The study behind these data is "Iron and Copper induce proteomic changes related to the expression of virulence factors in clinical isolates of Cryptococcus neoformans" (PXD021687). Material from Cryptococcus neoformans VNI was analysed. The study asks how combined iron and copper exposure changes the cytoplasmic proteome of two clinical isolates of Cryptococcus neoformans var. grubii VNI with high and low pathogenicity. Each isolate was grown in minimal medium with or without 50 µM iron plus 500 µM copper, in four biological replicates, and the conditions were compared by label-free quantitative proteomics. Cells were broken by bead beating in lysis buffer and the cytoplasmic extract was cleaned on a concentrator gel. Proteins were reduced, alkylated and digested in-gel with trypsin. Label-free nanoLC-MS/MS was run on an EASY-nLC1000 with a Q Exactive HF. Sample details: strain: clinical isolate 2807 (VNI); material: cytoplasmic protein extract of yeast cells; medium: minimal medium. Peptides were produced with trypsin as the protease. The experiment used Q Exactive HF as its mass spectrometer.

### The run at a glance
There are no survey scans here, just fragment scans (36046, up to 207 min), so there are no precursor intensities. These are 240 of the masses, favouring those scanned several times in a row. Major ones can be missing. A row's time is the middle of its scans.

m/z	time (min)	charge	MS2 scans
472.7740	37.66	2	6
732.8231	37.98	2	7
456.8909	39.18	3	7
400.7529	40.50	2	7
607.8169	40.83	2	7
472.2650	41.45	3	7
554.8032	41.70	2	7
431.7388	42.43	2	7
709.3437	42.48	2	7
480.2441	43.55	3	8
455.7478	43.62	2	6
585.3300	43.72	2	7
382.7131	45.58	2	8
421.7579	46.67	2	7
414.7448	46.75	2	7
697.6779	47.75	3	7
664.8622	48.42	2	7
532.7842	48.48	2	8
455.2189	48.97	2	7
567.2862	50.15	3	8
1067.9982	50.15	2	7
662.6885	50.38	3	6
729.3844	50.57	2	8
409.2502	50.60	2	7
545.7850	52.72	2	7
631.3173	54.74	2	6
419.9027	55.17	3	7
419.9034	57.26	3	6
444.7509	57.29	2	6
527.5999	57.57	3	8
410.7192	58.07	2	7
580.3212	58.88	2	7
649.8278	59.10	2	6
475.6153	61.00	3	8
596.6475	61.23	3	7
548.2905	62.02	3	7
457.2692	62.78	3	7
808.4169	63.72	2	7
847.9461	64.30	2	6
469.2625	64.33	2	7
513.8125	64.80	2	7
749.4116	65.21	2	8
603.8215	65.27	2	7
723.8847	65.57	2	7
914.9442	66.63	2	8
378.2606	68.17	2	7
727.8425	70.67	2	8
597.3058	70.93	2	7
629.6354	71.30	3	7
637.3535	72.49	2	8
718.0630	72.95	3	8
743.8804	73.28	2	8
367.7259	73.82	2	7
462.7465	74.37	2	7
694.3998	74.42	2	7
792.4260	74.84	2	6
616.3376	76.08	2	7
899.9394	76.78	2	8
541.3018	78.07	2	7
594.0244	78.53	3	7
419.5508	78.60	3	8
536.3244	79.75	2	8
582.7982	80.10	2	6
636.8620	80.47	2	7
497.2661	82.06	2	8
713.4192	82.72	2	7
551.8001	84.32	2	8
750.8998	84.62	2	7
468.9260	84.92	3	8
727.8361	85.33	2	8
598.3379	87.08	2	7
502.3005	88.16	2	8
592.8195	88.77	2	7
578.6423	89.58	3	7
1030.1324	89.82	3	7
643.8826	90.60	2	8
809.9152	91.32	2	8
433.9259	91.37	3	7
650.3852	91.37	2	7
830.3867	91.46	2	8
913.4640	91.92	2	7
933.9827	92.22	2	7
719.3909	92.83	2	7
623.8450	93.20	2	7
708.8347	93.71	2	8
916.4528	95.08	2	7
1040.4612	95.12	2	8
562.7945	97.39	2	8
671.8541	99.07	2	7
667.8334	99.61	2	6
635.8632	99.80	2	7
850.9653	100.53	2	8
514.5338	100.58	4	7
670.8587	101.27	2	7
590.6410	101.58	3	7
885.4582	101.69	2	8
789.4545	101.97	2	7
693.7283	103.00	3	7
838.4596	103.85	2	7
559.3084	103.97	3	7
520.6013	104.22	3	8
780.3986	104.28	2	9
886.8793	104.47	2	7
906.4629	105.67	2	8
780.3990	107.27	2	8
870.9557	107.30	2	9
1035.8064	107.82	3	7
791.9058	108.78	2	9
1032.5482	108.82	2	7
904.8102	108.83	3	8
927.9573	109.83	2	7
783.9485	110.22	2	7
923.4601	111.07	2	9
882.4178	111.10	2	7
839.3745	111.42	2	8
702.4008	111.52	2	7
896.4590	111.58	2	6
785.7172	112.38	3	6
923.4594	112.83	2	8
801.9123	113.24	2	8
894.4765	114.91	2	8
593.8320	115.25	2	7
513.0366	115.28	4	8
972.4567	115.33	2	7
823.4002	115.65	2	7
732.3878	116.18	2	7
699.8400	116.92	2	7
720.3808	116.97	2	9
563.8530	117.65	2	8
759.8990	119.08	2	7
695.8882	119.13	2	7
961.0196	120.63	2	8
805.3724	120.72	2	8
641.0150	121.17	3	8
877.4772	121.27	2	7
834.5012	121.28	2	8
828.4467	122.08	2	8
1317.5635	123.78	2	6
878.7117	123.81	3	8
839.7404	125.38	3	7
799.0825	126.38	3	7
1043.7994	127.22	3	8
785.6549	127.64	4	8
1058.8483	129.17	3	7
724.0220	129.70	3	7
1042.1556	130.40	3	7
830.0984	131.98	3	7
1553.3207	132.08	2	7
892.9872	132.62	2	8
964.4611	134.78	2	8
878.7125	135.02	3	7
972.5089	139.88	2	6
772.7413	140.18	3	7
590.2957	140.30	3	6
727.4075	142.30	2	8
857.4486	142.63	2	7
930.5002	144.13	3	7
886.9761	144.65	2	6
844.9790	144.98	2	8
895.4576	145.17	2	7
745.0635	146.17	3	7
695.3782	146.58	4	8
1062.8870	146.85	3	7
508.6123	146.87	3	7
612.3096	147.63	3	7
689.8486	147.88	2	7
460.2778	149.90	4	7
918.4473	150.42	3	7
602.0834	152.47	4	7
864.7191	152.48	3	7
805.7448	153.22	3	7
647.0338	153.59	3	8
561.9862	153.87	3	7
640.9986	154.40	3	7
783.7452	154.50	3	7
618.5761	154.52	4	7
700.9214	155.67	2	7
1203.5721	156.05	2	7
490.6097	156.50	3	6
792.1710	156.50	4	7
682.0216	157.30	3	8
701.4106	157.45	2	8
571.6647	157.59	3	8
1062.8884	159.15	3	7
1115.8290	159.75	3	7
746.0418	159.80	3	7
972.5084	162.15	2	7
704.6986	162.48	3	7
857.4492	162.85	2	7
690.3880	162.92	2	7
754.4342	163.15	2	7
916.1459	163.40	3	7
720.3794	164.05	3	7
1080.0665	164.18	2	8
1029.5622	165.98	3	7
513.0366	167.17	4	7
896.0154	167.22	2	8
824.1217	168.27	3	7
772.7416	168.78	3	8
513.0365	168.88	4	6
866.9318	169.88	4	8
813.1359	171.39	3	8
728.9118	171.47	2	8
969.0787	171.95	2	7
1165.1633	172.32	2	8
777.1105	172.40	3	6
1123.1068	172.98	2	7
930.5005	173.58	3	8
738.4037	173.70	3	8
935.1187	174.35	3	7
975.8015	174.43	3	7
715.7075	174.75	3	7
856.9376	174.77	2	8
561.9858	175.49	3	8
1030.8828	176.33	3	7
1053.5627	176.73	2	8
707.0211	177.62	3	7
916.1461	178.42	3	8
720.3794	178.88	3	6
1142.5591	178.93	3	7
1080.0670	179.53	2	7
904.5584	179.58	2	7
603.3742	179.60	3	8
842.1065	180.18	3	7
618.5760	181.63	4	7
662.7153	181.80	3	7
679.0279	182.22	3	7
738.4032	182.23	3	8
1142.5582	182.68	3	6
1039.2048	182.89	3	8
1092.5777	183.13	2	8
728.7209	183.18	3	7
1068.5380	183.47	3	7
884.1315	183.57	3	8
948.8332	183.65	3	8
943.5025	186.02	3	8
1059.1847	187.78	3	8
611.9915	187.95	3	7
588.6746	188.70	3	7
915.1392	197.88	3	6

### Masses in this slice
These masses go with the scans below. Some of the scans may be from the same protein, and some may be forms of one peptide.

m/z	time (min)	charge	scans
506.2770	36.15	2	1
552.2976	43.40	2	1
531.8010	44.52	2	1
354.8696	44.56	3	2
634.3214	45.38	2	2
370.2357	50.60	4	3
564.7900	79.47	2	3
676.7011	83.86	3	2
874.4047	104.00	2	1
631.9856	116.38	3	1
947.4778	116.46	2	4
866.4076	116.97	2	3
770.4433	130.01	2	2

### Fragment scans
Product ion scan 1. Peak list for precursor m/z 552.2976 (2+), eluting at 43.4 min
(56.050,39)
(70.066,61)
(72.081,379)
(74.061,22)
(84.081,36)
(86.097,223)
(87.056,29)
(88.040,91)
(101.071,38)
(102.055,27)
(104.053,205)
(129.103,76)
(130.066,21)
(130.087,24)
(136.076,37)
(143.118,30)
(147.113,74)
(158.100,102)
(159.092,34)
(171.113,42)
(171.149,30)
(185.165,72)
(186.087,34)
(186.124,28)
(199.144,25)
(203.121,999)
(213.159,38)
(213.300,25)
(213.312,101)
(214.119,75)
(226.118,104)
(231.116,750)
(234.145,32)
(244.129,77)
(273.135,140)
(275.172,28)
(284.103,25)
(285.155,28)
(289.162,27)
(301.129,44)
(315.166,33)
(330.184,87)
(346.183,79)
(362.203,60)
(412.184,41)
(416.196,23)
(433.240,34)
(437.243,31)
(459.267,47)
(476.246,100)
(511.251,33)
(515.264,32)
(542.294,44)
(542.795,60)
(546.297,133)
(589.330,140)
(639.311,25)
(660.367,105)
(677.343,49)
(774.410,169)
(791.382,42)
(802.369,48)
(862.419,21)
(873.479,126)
Peak annotations:
* 147.113 = y1 +K
* 275.172 = y3 +GA
* 362.203 = y4 +S
* 476.246 = y5 +N
* 589.330 = y6 +L
* 660.367 = y7 +A
* 774.410 = y8 +N
* 873.479 = y9 +V
* 437.243 = y9^2
* 231.116 = b2 +MV
* 330.184 = b3 +V
* 515.264 = b5 +NA
* 129.103 = y1-H2O
* 130.087 = y1-NH3
* 203.121 = a2
* 171.149 = int VV-CO
* 186.087 = int NA
* 186.124 = int VN-CO
* 199.144 = int VV
* 214.119 = int VN
* 285.155 = int VNA
* 72.081 = immonium V
* 84.081 = immonium K-NH3
* 86.097 = immonium L/I
* 87.056 = immonium N
* 104.053 = immonium M
Call: MVVNALNSGAK
P(correct): 99%
Protein: Malate synthase (CNAG_05653, J9W232)
Likely interfering peptide: GSVANMSLGGGR (2+, m/z 553.27): b3 244.129, y3 289.162, b4 315.166, y4 346.183, y5 459.267, y6 546.297, y7 677.343, y8 791.382, y9 862.419

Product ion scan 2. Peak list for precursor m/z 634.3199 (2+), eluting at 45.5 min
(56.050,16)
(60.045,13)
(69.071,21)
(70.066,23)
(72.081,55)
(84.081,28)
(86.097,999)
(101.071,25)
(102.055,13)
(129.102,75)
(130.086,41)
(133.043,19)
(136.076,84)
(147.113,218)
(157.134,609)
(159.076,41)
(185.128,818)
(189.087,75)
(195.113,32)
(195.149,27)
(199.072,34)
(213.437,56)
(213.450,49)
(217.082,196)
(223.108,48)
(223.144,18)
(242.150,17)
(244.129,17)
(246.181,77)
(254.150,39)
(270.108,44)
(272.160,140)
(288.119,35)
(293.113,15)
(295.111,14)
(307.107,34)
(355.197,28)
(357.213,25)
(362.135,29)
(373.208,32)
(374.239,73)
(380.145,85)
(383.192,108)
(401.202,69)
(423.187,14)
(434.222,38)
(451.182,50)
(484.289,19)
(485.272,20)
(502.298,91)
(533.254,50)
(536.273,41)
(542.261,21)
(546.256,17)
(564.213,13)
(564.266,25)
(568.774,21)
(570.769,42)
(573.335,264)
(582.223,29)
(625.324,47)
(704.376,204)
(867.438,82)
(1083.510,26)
Peak annotations:
* 147.113 = y1 +K
* 246.181 = y2 +V
* 374.239 = y3 +Q
* 502.298 = y4 +Q
* 573.335 = y5 +A
* 704.376 = y6 +M
* 867.438 = y7 +Y
* 434.222 = y7^2
* 1083.510 = y9 +SE
* 542.261 = y9^2
* 185.128 = b2 +IA
* 272.160 = b3 +S
* 401.202 = b4 +E
* 564.266 = b5 +Y
* 129.102 = y1-H2O
* 130.086 = y1-NH3
* 357.213 = y3-NH3
* 484.289 = y4-H2O
* 485.272 = y4-NH3
* 533.254 = y9-H2O^2
* 568.774 = y10-H2O^2
* 254.150 = b3-H2O
* 383.192 = b4-H2O
* 546.256 = b5-H2O
* 157.134 = a2
* 373.208 = a4
* 536.273 = a5
* 159.076 = int AS
* 189.087 = int SE-CO
* 199.072 = int SE-H2O
* 217.082 = int SE
* 270.108 = int ASE-H2O
* 288.119 = int ASE
* 293.113 = int EY
* 295.111 = int YM
* 362.135 = int SEY-H2O
* 380.145 = int SEY
* 451.182 = int ASEY
* 60.045 = immonium S
* 72.081 = immonium V
* 84.081 = immonium K-NH3
* 86.097 = immonium L/I
* 101.071 = immonium Q
* 102.055 = immonium E
* 136.076 = immonium Y
Call: IASEYMAQQVK
P(correct): 99%
Protein: Malate synthase (CNAG_05653, J9W232)

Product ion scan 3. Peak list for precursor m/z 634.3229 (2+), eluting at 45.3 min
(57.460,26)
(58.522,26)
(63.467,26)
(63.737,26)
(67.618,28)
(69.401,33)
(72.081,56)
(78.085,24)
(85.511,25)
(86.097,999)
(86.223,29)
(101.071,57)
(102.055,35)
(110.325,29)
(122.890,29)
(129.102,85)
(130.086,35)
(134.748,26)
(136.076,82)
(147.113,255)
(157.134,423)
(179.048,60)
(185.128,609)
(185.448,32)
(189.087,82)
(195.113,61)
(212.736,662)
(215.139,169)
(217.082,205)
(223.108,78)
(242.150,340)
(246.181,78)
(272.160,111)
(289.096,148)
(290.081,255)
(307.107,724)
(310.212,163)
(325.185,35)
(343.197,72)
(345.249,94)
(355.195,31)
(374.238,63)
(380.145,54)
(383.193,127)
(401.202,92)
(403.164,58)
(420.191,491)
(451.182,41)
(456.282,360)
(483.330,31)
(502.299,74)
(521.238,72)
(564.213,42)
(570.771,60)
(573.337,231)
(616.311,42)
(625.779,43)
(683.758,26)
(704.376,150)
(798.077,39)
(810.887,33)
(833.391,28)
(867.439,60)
The same precursor as scan 2 and at about the same time. The peaks in common include scan 2's b4, y1, y2, y3, y4, y5, y6 and y7.
Peak annotations:
* 147.113 = y1 +K
* 246.181 = y2 +V
* 374.238 = y3 +Q
* 502.299 = y4 +Q
* 573.337 = y5 +A
* 704.376 = y6 +M
* 867.439 = y7 +Y
* 185.128 = b2 +IA
* 272.160 = b3 +S
* 401.202 = b4 +E
* 129.102 = y1-H2O
* 130.086 = y1-NH3
* 383.193 = b4-H2O
* 157.134 = a2
* 189.087 = int SE-CO
* 217.082 = int SE
* 380.145 = int SEY
* 451.182 = int ASEY
* 72.081 = immonium V
* 86.097 = immonium L/I
* 101.071 = immonium Q
* 102.055 = immonium E
* 136.076 = immonium Y
Call: IASEYMAQQVK
P(correct): 99%
Protein: Malate synthase (CNAG_05653, J9W232)

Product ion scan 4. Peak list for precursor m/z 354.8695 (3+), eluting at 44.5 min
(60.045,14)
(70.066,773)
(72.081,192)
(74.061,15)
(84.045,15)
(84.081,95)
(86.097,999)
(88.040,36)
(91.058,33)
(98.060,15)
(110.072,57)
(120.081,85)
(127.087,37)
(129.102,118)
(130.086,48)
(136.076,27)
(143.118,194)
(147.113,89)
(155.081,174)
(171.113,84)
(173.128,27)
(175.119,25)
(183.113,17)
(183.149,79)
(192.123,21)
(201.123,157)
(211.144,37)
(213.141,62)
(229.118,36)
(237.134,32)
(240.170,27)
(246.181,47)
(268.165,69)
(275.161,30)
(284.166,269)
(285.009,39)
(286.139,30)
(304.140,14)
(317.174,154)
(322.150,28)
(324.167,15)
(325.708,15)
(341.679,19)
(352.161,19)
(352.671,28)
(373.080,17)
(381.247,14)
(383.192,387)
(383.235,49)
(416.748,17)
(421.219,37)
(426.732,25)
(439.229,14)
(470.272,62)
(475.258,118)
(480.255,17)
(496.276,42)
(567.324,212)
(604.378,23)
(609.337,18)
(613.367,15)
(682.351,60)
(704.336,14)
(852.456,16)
Peak annotations:
* 147.113 = y1 +K
* 74.061 = y1^2
* 246.181 = y2 +V
* 383.235 = y3 +H
* 192.123 = y3^2
* 470.272 = y4 +S
* 567.324 = y5 +P
* 284.166 = y5^2
* 682.351 = y6 +D
* 341.679 = y6^2
* 852.456 = y8 +GI
* 426.732 = y8^2
* 475.258 = y9^2 +P
* 317.174 = y9^3
* 211.144 = b2 +LP
* 268.165 = b3 +G
* 381.247 = b4 +I
* 496.276 = b5 +D
* 129.102 = y1-H2O
* 130.086 = y1-NH3
* 275.161 = y5-H2O^2
* 183.149 = a2
* 240.170 = a3
* 127.087 = int PG-CO
* 143.118 = int GI-CO
* 155.081 = int PG
* 171.113 = int GI
* 201.123 = int ID-CO
* 229.118 = int ID
* 237.134 = int HV
* 286.139 = int GID
* 304.140 = int PSH-H2O
* 322.150 = int PSH
* 324.167 = int SHV
* 383.192 = int PGID
* 421.219 = int PSHV
* 60.045 = immonium S
* 70.066 = immonium P
* 72.081 = immonium V
* 84.081 = immonium K-NH3
* 86.097 = immonium L/I
* 88.040 = immonium D
* 110.072 = immonium H
Call: LPGIDPSHVK
P(correct): 99%
Protein: Malate synthase (CNAG_05653, J9W232)

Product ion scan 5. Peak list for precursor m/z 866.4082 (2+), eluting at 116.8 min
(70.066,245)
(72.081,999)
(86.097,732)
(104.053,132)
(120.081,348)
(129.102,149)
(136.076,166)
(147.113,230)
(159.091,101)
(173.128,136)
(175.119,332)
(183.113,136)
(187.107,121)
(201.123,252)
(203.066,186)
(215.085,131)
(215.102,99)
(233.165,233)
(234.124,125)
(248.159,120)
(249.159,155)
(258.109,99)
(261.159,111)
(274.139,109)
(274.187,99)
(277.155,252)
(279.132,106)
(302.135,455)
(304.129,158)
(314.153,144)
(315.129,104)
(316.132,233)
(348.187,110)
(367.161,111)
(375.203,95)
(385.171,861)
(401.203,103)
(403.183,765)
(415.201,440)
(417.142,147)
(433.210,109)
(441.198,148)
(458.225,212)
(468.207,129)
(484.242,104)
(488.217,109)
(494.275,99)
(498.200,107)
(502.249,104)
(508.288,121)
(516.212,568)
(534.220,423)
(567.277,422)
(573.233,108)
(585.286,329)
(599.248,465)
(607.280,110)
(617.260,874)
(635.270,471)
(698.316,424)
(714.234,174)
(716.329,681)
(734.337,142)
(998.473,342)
Peak annotations:
* 175.119 = y1 +R
* 274.187 = y2 +V
* 508.288 = y4 +AY
* 998.473 = y8
* 203.066 = b2 +SD
* 302.135 = b3 +V
* 403.183 = b4 +T
* 534.220 = b5 +M
* 635.270 = b6 +T
* 734.337 = b7 +V
* 385.171 = b4-H2O
* 516.212 = b5-H2O
* 617.260 = b6-H2O
* 716.329 = b7-H2O
* 274.139 = a3
* 173.128 = int VT-CO
* 183.113 = int VT-H2O
* 187.107 = int DV-CO
* 201.123 = int VT
* 215.102 = int DV
* 433.210 = int VTMT
* 70.066 = immonium P
* 72.081 = immonium V
* 104.053 = immonium M
* 120.081 = immonium F
* 136.076 = immonium Y
Call: SDVTMTVPFMDAYVR
P(correct): 99%
Protein: Malate synthase (CNAG_05653, J9W232)

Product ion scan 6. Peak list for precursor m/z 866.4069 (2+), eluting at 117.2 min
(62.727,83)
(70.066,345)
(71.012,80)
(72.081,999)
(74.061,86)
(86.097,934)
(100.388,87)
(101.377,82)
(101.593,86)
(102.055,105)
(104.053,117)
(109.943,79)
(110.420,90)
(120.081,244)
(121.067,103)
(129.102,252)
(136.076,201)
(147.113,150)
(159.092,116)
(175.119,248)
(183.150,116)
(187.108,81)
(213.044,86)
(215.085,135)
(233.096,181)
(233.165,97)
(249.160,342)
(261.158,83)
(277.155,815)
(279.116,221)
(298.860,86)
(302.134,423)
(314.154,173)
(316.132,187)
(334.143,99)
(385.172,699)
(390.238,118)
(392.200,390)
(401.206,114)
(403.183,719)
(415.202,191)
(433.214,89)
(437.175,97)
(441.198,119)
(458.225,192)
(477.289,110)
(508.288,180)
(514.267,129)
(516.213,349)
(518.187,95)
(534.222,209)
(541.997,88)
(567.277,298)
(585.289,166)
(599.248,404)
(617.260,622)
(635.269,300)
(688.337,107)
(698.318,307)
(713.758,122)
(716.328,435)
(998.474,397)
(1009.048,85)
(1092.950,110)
Same precursor as scan 5 and at about the same time. Recurring here: scan 5's b3, b4, b5, b6, y1, y4 and y8.
Peak annotations:
* 175.119 = y1 +R
* 508.288 = y4 +AYV
* 998.474 = y8
* 302.134 = b3 +SDV
* 403.183 = b4 +T
* 534.222 = b5 +M
* 635.269 = b6 +T
* 385.172 = b4-H2O
* 516.213 = b5-H2O
* 617.260 = b6-H2O
* 716.328 = b7-H2O
* 215.085 = int TM-H2O
* 233.096 = int TM
* 279.116 = int FM
* 316.132 = int TMT-H2O
* 334.143 = int TMT
* 433.214 = int VTMT
* 70.066 = immonium P
* 72.081 = immonium V
* 74.061 = immonium T
* 104.053 = immonium M
* 120.081 = immonium F
* 136.076 = immonium Y
Call: SDVTMTVPFMDAYVR
P(correct): 98%
Protein: Malate synthase (CNAG_05653, J9W232)

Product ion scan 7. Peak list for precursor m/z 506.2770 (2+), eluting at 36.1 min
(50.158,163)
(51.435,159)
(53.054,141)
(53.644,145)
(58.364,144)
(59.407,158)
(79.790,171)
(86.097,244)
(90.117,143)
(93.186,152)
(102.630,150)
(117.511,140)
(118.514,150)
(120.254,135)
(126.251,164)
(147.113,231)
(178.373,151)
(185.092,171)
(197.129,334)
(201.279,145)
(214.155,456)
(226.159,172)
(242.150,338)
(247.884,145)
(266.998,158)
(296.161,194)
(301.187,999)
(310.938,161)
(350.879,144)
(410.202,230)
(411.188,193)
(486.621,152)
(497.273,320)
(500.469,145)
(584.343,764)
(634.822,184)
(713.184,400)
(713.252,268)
Peak annotations:
* 147.113 = y1 +K
* 301.187 = y3 +PG
* 584.343 = y6 +PSV
* 242.150 = b2 +QI
* 296.161 = b3-NH3
* 410.202 = b4-H2O
* 411.188 = b4-NH3
* 214.155 = a2
* 497.273 = p-H2O^2
* 185.092 = int PS
* 197.129 = int VP
* 86.097 = immonium L/I
Call: QIADPSVPGK
P(correct): 90%
Protein: Malate synthase (CNAG_05653, J9W232)

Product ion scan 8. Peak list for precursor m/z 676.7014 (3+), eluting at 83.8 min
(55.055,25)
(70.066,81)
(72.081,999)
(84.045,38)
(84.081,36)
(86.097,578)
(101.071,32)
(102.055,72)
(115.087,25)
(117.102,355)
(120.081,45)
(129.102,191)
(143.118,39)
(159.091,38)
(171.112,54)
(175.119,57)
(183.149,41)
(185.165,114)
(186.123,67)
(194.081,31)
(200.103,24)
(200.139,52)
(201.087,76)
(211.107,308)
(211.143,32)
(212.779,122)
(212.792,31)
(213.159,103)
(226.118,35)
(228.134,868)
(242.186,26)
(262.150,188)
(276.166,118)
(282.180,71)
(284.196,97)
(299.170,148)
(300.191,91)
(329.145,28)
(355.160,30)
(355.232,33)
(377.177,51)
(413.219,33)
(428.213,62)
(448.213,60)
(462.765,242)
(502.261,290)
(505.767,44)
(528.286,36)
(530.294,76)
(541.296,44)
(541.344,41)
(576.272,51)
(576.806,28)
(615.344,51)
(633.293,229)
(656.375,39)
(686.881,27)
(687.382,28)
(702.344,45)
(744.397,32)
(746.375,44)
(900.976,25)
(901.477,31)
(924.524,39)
Peak annotations:
* 175.119 = y1 +R
* 276.166 = y2 +T
* 502.261 = y4 +PE
* 615.344 = y5 +L
* 530.294 = y9^2
* 686.881 = y12^2 +QGK
* 744.397 = y13^2 +D
* 900.976 = y16^2 +AEL
* 228.134 = b2 +VQ
* 299.170 = b3 +A
* 428.213 = b4 +E
* 541.296 = b5 +L
* 211.107 = b2-NH3
* 200.139 = a2
* 183.149 = int PL-CO
* 186.123 = int GK
* 200.103 = int QA
* 201.087 = int AE
* 211.143 = int PL
* 329.145 = int QAE
* 70.066 = immonium P
* 72.081 = immonium V
* 84.045 = immonium E-H2O
* 84.081 = immonium K-NH3
* 86.097 = immonium L/I
* 101.071 = immonium Q
* 102.055 = immonium E
* 120.081 = immonium F
* 687.382 = y12^2+i
* 901.477 = y16^2+i
Call: VQAELDQGKPLSFLPETR
P(correct): 90%
Protein: Malate synthase (CNAG_05653, J9W232)

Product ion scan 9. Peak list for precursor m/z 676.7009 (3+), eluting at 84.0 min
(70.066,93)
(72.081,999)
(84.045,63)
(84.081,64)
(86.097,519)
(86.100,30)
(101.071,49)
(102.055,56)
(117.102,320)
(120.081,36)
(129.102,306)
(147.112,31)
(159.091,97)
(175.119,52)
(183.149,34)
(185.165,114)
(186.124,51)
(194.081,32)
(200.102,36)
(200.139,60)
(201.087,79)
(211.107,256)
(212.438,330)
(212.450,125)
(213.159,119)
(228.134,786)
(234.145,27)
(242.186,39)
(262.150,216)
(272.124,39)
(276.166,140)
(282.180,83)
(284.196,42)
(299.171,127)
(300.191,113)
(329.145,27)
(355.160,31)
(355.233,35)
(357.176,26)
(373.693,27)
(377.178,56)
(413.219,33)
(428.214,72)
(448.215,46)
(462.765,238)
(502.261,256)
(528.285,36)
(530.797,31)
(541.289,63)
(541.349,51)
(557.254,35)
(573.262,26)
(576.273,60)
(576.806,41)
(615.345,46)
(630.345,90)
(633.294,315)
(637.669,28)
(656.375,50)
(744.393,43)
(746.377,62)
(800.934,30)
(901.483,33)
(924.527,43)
Same precursor as scan 8 and at about the same time. Shared peaks include scan 8's b2, b3, b4, y1, y2, y4, y5 and y13^2.
Peak annotations:
* 175.119 = y1 +R
* 276.166 = y2 +T
* 502.261 = y4 +PE
* 615.345 = y5 +L
* 744.393 = y13^2
* 800.934 = y14^2 +L
* 228.134 = b2 +VQ
* 299.171 = b3 +A
* 428.214 = b4 +E
* 211.107 = b2-NH3
* 200.139 = a2
* 186.124 = int GK
* 200.102 = int QA
* 201.087 = int AE
* 329.145 = int QAE
* 357.176 = int LDQ
* 70.066 = immonium P
* 72.081 = immonium V
* 84.045 = immonium E-H2O
* 84.081 = immonium K-NH3
* 86.097 = immonium L/I
* 101.071 = immonium Q
* 102.055 = immonium E
* 120.081 = immonium F
Call: VQAELDQGKPLSFLPETR
P(correct): 90%
Protein: Malate synthase (CNAG_05653, J9W232)

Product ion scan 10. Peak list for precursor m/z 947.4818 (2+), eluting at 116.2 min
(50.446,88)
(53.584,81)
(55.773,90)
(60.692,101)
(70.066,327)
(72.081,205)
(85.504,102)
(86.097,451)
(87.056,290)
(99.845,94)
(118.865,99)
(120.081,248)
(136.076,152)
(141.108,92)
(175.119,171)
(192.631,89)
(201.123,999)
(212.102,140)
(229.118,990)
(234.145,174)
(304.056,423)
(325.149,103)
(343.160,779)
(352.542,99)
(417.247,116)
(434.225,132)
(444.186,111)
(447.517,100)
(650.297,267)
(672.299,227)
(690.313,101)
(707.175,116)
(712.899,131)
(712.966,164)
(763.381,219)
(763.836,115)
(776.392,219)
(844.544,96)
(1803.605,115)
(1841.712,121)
Peak annotations:
* 234.145 = y2 +SK
* 434.225 = y4 +EA
* 650.297 = y6 +SE
* 763.381 = y7 +L
* 776.392 = y14^2
* 229.118 = b2 +DI
* 343.160 = b3 +N
* 690.313 = b6 +PSY
* 325.149 = b3-H2O
* 672.299 = b6-H2O
* 201.123 = a2
* 212.102 = int NP
* 70.066 = immonium P
* 72.081 = immonium V
* 86.097 = immonium L/I
* 87.056 = immonium N
* 136.076 = immonium Y
Call: DINPSYVQTILSEEASK
P(correct): 90%
Protein: Malate synthase (CNAG_05653, J9W232)

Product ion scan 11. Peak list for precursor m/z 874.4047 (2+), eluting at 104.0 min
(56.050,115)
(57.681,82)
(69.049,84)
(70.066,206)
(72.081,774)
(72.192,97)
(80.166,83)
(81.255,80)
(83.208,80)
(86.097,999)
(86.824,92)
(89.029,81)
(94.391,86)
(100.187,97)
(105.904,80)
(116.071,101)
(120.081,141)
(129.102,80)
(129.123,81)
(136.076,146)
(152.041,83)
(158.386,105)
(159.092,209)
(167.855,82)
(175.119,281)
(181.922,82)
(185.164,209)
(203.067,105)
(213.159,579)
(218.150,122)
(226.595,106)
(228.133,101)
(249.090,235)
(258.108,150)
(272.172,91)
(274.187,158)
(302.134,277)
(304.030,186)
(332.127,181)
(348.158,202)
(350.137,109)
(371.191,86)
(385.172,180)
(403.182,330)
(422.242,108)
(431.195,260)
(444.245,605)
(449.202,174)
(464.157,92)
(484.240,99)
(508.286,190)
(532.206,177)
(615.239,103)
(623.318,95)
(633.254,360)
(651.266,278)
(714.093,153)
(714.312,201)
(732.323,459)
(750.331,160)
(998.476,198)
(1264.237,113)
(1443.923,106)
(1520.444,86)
Against scan 5, this peptide measures about 15.99 Da heavier. Shared peaks include scan 5's b2, b3, b4, y1, y2, y4 and y8. Moved by the same mass: that scan's b6 to 651.266, b7 to 750.331.
Peak annotations:
* 175.119 = y1 +R
* 274.187 = y2 +V
* 508.286 = y4 +AY
* 623.318 = y5 +D
* 998.476 = y8 +PFM
* 203.067 = b2 +SD
* 302.134 = b3 +V
* 403.182 = b4 +T
* 651.266 = b6 +M(ox)T
* 750.331 = b7 +V
* 385.172 = b4-H2O
* 532.206 = b5-H2O
* 633.254 = b6-H2O
* 732.323 = b7-H2O
* 332.127 = int TM(ox)T-H2O
* 348.158 = int VTM(ox)
* 350.137 = int TM(ox)T
* 449.202 = int VTM(ox)T
* 70.066 = immonium P
* 72.081 = immonium V
* 120.081 = immonium F
* 136.076 = immonium Y
Call: SDVTM(ox)TVPFMDAYVR
P(correct): 99%
Protein: Malate synthase (CNAG_05653, J9W232)

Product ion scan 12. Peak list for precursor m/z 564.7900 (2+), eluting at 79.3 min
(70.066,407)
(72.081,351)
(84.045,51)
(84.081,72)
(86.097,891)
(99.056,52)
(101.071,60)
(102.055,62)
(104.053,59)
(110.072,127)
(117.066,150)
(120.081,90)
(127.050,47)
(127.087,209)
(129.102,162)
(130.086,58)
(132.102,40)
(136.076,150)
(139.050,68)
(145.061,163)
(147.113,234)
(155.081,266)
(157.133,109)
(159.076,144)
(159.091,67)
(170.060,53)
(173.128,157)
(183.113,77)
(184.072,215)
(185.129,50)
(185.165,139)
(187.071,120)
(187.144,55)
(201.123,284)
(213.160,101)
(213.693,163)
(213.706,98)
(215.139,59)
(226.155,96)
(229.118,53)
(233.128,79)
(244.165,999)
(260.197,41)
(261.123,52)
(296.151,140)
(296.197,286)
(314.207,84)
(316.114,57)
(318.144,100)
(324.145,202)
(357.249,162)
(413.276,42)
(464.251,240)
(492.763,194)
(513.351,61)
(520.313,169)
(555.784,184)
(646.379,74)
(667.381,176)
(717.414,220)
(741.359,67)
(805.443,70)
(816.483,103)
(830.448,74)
Peak annotations:
* 147.113 = y1 +K
* 244.165 = y2 +P
* 357.249 = y3 +L
* 520.313 = y4 +Y
* 667.381 = y5 +F
* 830.448 = y6 +Y
* 464.251 = y7^2 +P
* 492.763 = y8^2 +G
* 145.061 = b2 +GS
* 129.102 = y1-H2O
* 130.086 = y1-NH3
* 226.155 = y2-H2O
* 127.050 = b2-H2O
* 184.072 = b3-H2O
* 117.066 = a2
* 555.784 = p-H2O^2
* 127.087 = int GP-CO
* 155.081 = int GP
* 233.128 = int PY-CO
* 261.123 = int PY
* 318.144 = int GPY
* 70.066 = immonium P
* 84.081 = immonium K-NH3
* 86.097 = immonium L/I
* 120.081 = immonium F
* 136.076 = immonium Y
Call: GSGPYFYLPK
P(correct): 99%
Protein: Malate synthase (CNAG_05653, J9W232)
Likely interfering peptide: VTIVAADSLIK (2+, m/z 565.34): b2 201.123, y2 260.197, b3 314.207, b4 413.276, y6 646.379, y7 717.414, y8 816.483

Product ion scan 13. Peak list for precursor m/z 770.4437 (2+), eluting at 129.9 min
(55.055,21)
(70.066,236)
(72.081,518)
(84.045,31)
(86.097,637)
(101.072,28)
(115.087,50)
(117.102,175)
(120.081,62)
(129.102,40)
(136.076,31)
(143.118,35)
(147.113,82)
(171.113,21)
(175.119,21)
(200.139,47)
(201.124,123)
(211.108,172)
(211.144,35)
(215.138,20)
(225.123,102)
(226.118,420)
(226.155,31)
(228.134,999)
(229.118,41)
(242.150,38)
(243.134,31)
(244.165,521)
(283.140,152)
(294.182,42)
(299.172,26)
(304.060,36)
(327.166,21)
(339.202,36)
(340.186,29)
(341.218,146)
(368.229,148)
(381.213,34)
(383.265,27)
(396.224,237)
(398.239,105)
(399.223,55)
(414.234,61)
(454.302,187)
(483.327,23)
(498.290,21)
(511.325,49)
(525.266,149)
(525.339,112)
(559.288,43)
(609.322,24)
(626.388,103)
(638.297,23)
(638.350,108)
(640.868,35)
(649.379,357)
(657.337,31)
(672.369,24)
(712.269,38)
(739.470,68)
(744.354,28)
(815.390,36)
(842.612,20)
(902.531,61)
Peak annotations:
* 147.113 = y1 +K
* 244.165 = y2 +P
* 454.302 = y4 +PI
* 525.339 = y5 +A
* 626.388 = y6 +T
* 739.470 = y7 +L
* 902.531 = y8 +Y
* 649.379 = y12^2
* 243.134 = b2 +(ac)-SL
* 340.186 = b3 +P
* 525.266 = b5 +QG
* 638.350 = b6 +I
* 129.102 = y1-H2O
* 226.155 = y2-H2O
* 640.868 = y12-NH3^2
* 225.123 = b2-H2O
* 215.138 = a2
* 283.140 = int PQG
* 299.172 = int QGI
* 339.202 = int LPQ
* 396.224 = int LPQG
* 559.288 = int PQGIY
* 672.369 = int PQGIYL
* 70.066 = immonium P
* 84.045 = immonium Q-NH3
* 86.097 = immonium L/I
* 101.072 = immonium Q
* 136.076 = immonium Y
Call: (ac)-SLPQGIYLTAPIPK
P(correct): 99%
Protein: Malate synthase (CNAG_05653, J9W232)
Likely interfering peptide: VQIGLDVASSEFFK (2+, m/z 770.41): b2 228.134, y2 294.182, b3 341.218, b4 398.239, b5 511.325, y6 744.354, y7 815.390

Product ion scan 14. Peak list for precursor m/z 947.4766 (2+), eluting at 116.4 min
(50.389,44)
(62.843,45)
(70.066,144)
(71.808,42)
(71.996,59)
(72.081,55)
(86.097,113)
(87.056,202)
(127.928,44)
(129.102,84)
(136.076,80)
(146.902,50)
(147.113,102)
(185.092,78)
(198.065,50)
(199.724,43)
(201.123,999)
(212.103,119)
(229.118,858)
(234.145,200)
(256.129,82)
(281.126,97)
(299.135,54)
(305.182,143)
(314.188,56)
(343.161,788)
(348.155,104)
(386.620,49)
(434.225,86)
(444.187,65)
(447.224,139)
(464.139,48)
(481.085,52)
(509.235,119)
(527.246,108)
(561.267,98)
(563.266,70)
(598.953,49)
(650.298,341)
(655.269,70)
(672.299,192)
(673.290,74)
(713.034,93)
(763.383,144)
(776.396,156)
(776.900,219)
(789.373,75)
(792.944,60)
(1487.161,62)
Same precursor as scan 10 and at about the same time. The peaks in common include scan 10's b2, b3, y2, y4, y6, y7 and y14^2.
Peak annotations:
* 147.113 = y1 +K
* 234.145 = y2 +S
* 305.182 = y3 +A
* 434.225 = y4 +E
* 563.266 = y5 +E
* 650.298 = y6 +S
* 763.383 = y7 +L
* 776.396 = y14^2
* 229.118 = b2 +DI
* 343.161 = b3 +N
* 527.246 = b5 +PS
* 789.373 = b7 +YV
* 129.102 = y1-H2O
* 509.235 = b5-H2O
* 672.299 = b6-H2O
* 201.123 = a2
* 185.092 = int PS
* 212.103 = int NP
* 281.126 = int NPS-H2O
* 299.135 = int NPS
* 348.155 = int PSY
* 447.224 = int PSYV
* 70.066 = immonium P
* 72.081 = immonium V
* 86.097 = immonium L/I
* 87.056 = immonium N
* 136.076 = immonium Y
* 776.900 = y14^2+i
Call: DINPSYVQTILSEEASK
P(correct): 99%
Protein: Malate synthase (CNAG_05653, J9W232)

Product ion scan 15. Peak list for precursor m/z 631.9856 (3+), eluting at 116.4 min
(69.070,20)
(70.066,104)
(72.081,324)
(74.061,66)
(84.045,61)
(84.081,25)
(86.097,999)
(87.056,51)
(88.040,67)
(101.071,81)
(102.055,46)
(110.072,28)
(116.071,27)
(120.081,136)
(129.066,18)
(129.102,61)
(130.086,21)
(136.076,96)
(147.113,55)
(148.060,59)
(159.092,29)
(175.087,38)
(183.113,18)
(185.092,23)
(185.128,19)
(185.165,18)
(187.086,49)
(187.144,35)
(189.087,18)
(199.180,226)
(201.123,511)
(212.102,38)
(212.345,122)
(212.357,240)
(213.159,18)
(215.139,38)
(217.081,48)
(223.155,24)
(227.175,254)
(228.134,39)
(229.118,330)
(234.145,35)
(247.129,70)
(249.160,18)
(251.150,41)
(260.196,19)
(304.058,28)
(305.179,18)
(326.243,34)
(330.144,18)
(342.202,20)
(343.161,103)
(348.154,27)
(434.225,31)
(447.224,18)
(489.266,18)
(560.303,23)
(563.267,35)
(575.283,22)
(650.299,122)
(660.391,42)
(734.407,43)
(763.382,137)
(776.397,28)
Same neutral mass as scan 14, in a different charge state and at about the same time. The peaks in common include scan 14's y1, y2, y3, y4, y5, y6, y7 and y14^2.
Peak annotations:
* 147.113 = y1 +K
* 74.061 = y1^2
* 234.145 = y2 +S
* 305.179 = y3 +A
* 434.225 = y4 +E
* 563.267 = y5 +E
* 650.299 = y6 +S
* 763.382 = y7 +L
* 776.397 = y14^2
* 229.118 = b2 +DI
* 343.161 = b3 +N
* 129.102 = y1-H2O
* 130.086 = y1-NH3
* 88.040 = a1
* 201.123 = a2
* 185.092 = int PS
* 187.144 = int TI-CO
* 189.087 = int SE-CO
* 199.180 = int IL-CO
* 212.102 = int NP
* 215.139 = int TI
* 217.081 = int SE
* 227.175 = int IL
* 228.134 = int IN
* 330.144 = int PSY-H2O
* 348.154 = int PSY
* 447.224 = int PSYV
* 575.283 = int PSYVQ
* 70.066 = immonium P
* 72.081 = immonium V
* 84.045 = immonium E-H2O
* 84.081 = immonium K-NH3
* 86.097 = immonium L/I
* 87.056 = immonium N
* 101.071 = immonium Q
* 102.055 = immonium E
* 136.076 = immonium Y
Call: DINPSYVQTILSEEASK
P(correct): 99%
Protein: Malate synthase (CNAG_05653, J9W232)

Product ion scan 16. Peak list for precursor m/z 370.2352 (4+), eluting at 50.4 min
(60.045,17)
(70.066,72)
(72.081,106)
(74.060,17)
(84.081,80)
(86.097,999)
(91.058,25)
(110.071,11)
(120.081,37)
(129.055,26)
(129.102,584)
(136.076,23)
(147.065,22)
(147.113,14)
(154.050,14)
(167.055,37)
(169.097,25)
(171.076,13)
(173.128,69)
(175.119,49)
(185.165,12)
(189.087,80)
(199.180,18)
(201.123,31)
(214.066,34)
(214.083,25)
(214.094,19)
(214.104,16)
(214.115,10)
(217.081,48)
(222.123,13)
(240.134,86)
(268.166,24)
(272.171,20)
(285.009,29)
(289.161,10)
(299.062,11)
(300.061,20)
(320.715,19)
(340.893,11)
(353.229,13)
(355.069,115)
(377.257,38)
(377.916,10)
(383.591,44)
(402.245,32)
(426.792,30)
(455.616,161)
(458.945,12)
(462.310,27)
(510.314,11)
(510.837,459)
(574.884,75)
Peak annotations:
* 175.119 = y1 +R
* 272.171 = y2 +P
* 320.715 = y5^2 +LVR
* 377.257 = y6^2 +L
* 426.792 = y7^2 +V
* 462.310 = y8^2 +A
* 510.837 = y9^2 +P
* 340.893 = y9^3
* 574.884 = y10^2 +K
* 383.591 = y10^3
* 455.616 = y12^3 +SE
* 201.123 = b2 +LS
* 510.314 = y4-NH3
* 173.128 = a2
* 169.097 = int PA
* 189.087 = int SE-CO
* 217.081 = int SE
* 268.166 = int PAV
* 353.229 = int VRP
* 60.045 = immonium S
* 70.066 = immonium P
* 72.081 = immonium V
* 84.081 = immonium K-NH3
* 86.097 = immonium L/I
Call: LSEKPAVLLVRPR
P(correct): 99%
Protein: Malate synthase (CNAG_05653, J9W232)

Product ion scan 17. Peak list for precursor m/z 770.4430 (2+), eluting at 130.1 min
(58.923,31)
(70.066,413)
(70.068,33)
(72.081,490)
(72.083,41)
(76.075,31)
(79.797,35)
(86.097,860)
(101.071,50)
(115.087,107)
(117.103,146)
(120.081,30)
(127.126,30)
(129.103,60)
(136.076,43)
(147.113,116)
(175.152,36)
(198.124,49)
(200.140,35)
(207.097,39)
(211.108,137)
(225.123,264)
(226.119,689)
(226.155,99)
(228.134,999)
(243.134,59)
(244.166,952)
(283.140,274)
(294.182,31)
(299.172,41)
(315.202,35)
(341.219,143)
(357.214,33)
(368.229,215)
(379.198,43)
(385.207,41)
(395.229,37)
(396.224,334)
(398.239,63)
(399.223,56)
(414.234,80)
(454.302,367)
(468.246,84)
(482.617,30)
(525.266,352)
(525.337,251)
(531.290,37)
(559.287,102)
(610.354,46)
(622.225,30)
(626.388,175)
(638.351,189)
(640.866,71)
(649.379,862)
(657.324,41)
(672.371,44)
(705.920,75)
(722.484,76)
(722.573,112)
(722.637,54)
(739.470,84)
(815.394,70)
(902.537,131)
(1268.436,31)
The same precursor as scan 13 and at about the same time. Recurring here: scan 13's y1, y2, y4, y5, y6, y7, y8 and y12^2.
Peak annotations:
* 147.113 = y1 +K
* 244.166 = y2 +P
* 454.302 = y4 +PI
* 525.337 = y5 +A
* 626.388 = y6 +T
* 739.470 = y7 +L
* 902.537 = y8 +Y
* 649.379 = y12^2
* 705.920 = y13^2 +L
* 243.134 = b2 +(ac)-SL
* 468.246 = b4 +PQ
* 525.266 = b5 +G
* 638.351 = b6 +I
* 129.103 = y1-H2O
* 226.155 = y2-H2O
* 640.866 = y12-NH3^2
* 225.123 = b2-H2O
* 610.354 = a6
* 198.124 = int PQ-CO
* 226.119 = int PQ
* 283.140 = int PQG
* 299.172 = int QGI
* 396.224 = int LPQG
* 559.287 = int PQGIY
* 672.371 = int PQGIYL
* 70.066 = immonium P
* 86.097 = immonium L/I
* 101.071 = immonium Q
* 136.076 = immonium Y
Call: (ac)-SLPQGIYLTAPIPK
P(correct): 99%
Protein: Malate synthase (CNAG_05653, J9W232)
Likely interfering peptide: VQIGLDVASSEFFK (2+, m/z 770.41): b2 228.134, y2 294.182, b3 341.219, b4 398.239, y5 657.324, y7 815.394

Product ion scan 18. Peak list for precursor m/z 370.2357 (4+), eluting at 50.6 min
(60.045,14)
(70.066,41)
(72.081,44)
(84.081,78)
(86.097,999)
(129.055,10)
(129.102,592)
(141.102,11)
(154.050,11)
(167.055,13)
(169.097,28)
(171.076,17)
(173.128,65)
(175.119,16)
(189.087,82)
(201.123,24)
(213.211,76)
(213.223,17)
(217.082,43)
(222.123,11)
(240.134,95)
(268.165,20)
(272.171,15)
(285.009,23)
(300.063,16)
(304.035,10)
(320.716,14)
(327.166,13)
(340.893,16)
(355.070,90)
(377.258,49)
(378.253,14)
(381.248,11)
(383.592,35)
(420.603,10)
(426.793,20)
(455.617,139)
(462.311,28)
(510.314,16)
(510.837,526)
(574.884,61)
Same precursor as scan 16 and at about the same time. Recurring here: that scan's y6^2, y7^2, y8^2, y9^2, y9^3, y10^2, y10^3 and y12^3.
Peak annotations:
* 175.119 = y1 +R
* 272.171 = y2 +P
* 320.716 = y5^2 +LVR
* 377.258 = y6^2 +L
* 426.793 = y7^2 +V
* 462.311 = y8^2 +A
* 510.837 = y9^2 +P
* 340.893 = y9^3
* 574.884 = y10^2 +K
* 383.592 = y10^3
* 455.617 = y12^3 +SE
* 201.123 = b2 +LS
* 510.314 = y4-NH3
* 173.128 = a2
* 141.102 = int PA-CO
* 169.097 = int PA
* 189.087 = int SE-CO
* 217.082 = int SE
* 268.165 = int PAV
* 381.248 = int PAVL
* 60.045 = immonium S
* 70.066 = immonium P
* 72.081 = immonium V
* 84.081 = immonium K-NH3
* 86.097 = immonium L/I
Call: LSEKPAVLLVRPR
P(correct): 99%
Protein: Malate synthase (CNAG_05653, J9W232)

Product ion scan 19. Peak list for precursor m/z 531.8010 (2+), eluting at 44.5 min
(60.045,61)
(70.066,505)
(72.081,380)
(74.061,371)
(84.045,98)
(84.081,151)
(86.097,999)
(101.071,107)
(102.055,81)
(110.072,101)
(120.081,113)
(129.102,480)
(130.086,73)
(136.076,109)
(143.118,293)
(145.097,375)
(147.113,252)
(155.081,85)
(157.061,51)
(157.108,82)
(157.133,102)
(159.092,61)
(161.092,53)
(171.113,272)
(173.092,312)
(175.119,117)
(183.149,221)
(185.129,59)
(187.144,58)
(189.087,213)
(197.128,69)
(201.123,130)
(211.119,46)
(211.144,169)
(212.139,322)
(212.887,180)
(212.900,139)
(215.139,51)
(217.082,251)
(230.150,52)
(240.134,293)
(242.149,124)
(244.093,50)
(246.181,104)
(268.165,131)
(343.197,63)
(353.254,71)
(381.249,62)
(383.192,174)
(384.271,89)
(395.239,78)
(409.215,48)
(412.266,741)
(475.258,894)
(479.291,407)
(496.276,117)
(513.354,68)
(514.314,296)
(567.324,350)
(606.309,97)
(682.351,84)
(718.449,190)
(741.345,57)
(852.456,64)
Same neutral mass as scan 4, at another charge and at about the same time. Recurring here: that scan's b4, b5, y1, y2, y5, y6, y8 and y9^2.
Peak annotations:
* 147.113 = y1 +K
* 246.181 = y2 +V
* 567.324 = y5 +PSH
* 682.351 = y6 +D
* 852.456 = y8 +GI
* 475.258 = y9^2 +P
* 211.144 = b2 +LP
* 268.165 = b3 +G
* 381.249 = b4 +I
* 496.276 = b5 +D
* 409.215 = b8^2 +PSH
* 129.102 = y1-H2O
* 130.086 = y1-NH3
* 183.149 = a2
* 353.254 = a4
* 383.192 = int PGID
* 60.045 = immonium S
* 70.066 = immonium P
* 72.081 = immonium V
* 84.081 = immonium K-NH3
* 86.097 = immonium L/I
* 110.072 = immonium H
Call: LPGIDPSHVK
P(correct): 99%
Protein: Malate synthase (CNAG_05653, J9W232)

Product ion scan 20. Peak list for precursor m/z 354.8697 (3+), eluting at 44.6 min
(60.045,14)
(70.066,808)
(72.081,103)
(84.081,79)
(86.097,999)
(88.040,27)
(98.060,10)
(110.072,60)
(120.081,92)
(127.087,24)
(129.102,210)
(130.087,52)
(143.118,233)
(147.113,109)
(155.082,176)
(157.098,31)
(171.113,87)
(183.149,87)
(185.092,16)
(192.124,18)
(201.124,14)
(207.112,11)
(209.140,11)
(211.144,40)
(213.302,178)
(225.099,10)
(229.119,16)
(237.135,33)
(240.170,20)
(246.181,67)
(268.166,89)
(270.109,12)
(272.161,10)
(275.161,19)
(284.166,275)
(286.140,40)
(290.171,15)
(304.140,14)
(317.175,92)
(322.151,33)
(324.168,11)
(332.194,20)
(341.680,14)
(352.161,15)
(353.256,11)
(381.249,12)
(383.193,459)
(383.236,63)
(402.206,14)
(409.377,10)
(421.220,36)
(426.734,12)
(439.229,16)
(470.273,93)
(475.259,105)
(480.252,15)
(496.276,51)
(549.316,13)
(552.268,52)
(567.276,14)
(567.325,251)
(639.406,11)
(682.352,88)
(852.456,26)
The same neutral mass as scan 19, at another charge and at about the same time. Shared peaks include that scan's b4, b5, y1, y2, y5, y6, y8 and y9^2.
Peak annotations:
* 147.113 = y1 +K
* 246.181 = y2 +V
* 383.236 = y3 +H
* 192.124 = y3^2
* 470.273 = y4 +S
* 567.325 = y5 +P
* 284.166 = y5^2
* 682.352 = y6 +D
* 341.680 = y6^2
* 852.456 = y8 +GI
* 426.734 = y8^2
* 475.259 = y9^2 +P
* 317.175 = y9^3
* 211.144 = b2 +LP
* 268.166 = b3 +G
* 381.249 = b4 +I
* 496.276 = b5 +D
* 129.102 = y1-H2O
* 130.087 = y1-NH3
* 549.316 = y5-H2O
* 275.161 = y5-H2O^2
* 183.149 = a2
* 240.170 = a3
* 353.256 = a4
* 127.087 = int PG-CO
* 143.118 = int GI-CO
* 155.082 = int PG
* 157.098 = int PS-CO
* 171.113 = int GI
* 185.092 = int PS
* 201.124 = int ID-CO
* 209.140 = int HV-CO
* 225.099 = int SH
* 229.119 = int ID
* 237.135 = int HV
* 286.140 = int GID
* 304.140 = int PSH-H2O
* 322.151 = int PSH
* 324.168 = int SHV
* 383.193 = int PGID
* 421.220 = int PSHV
* 567.276 = int PGIDPS
* 60.045 = immonium S
* 70.066 = immonium P
* 72.081 = immonium V
* 84.081 = immonium K-NH3
* 86.097 = immonium L/I
* 88.040 = immonium D
* 110.072 = immonium H
Call: LPGIDPSHVK
P(correct): 99%
Protein: Malate synthase (CNAG_05653, J9W232)

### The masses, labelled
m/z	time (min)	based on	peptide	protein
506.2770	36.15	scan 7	QIADPSVPGK	Malate synthase (J9W232)
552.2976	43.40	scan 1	MVVNALNSGAK	Malate synthase (J9W232)
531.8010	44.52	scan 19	LPGIDPSHVK	Malate synthase (J9W232)
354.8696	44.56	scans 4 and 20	LPGIDPSHVK	Malate synthase (J9W232)
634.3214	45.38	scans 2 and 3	IASEYMAQQVK	Malate synthase (J9W232)
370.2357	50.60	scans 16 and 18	LSEKPAVLLVRPR	Malate synthase (J9W232)
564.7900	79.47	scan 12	GSGPYFYLPK	Malate synthase (J9W232)
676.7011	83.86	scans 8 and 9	VQAELDQGKPLSFLPETR	Malate synthase (J9W232)
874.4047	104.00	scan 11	SDVTM(ox)TVPFMDAYVR	Malate synthase (J9W232)
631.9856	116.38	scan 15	DINPSYVQTILSEEASK	Malate synthase (J9W232)
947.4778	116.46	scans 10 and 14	DINPSYVQTILSEEASK	Malate synthase (J9W232)
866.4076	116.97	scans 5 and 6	SDVTMTVPFMDAYVR	Malate synthase (J9W232)
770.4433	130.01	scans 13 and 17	(ac)-SLPQGIYLTAPIPK	Malate synthase (J9W232)

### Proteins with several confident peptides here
- Scans 1, 2, 3, 4, 5, 6, 7, 8, 9, 10, 11, 12, 13, 14, 15, 16, 17, 18, 19 and 20: 10 peptides of Malate synthase (CNAG_05653, J9W232). These scans cover residues 2-15, 50-67, 99-109, 152-164, 202-211, 295-309, 399-408, 469-485 and 489-509 of its 538 residues.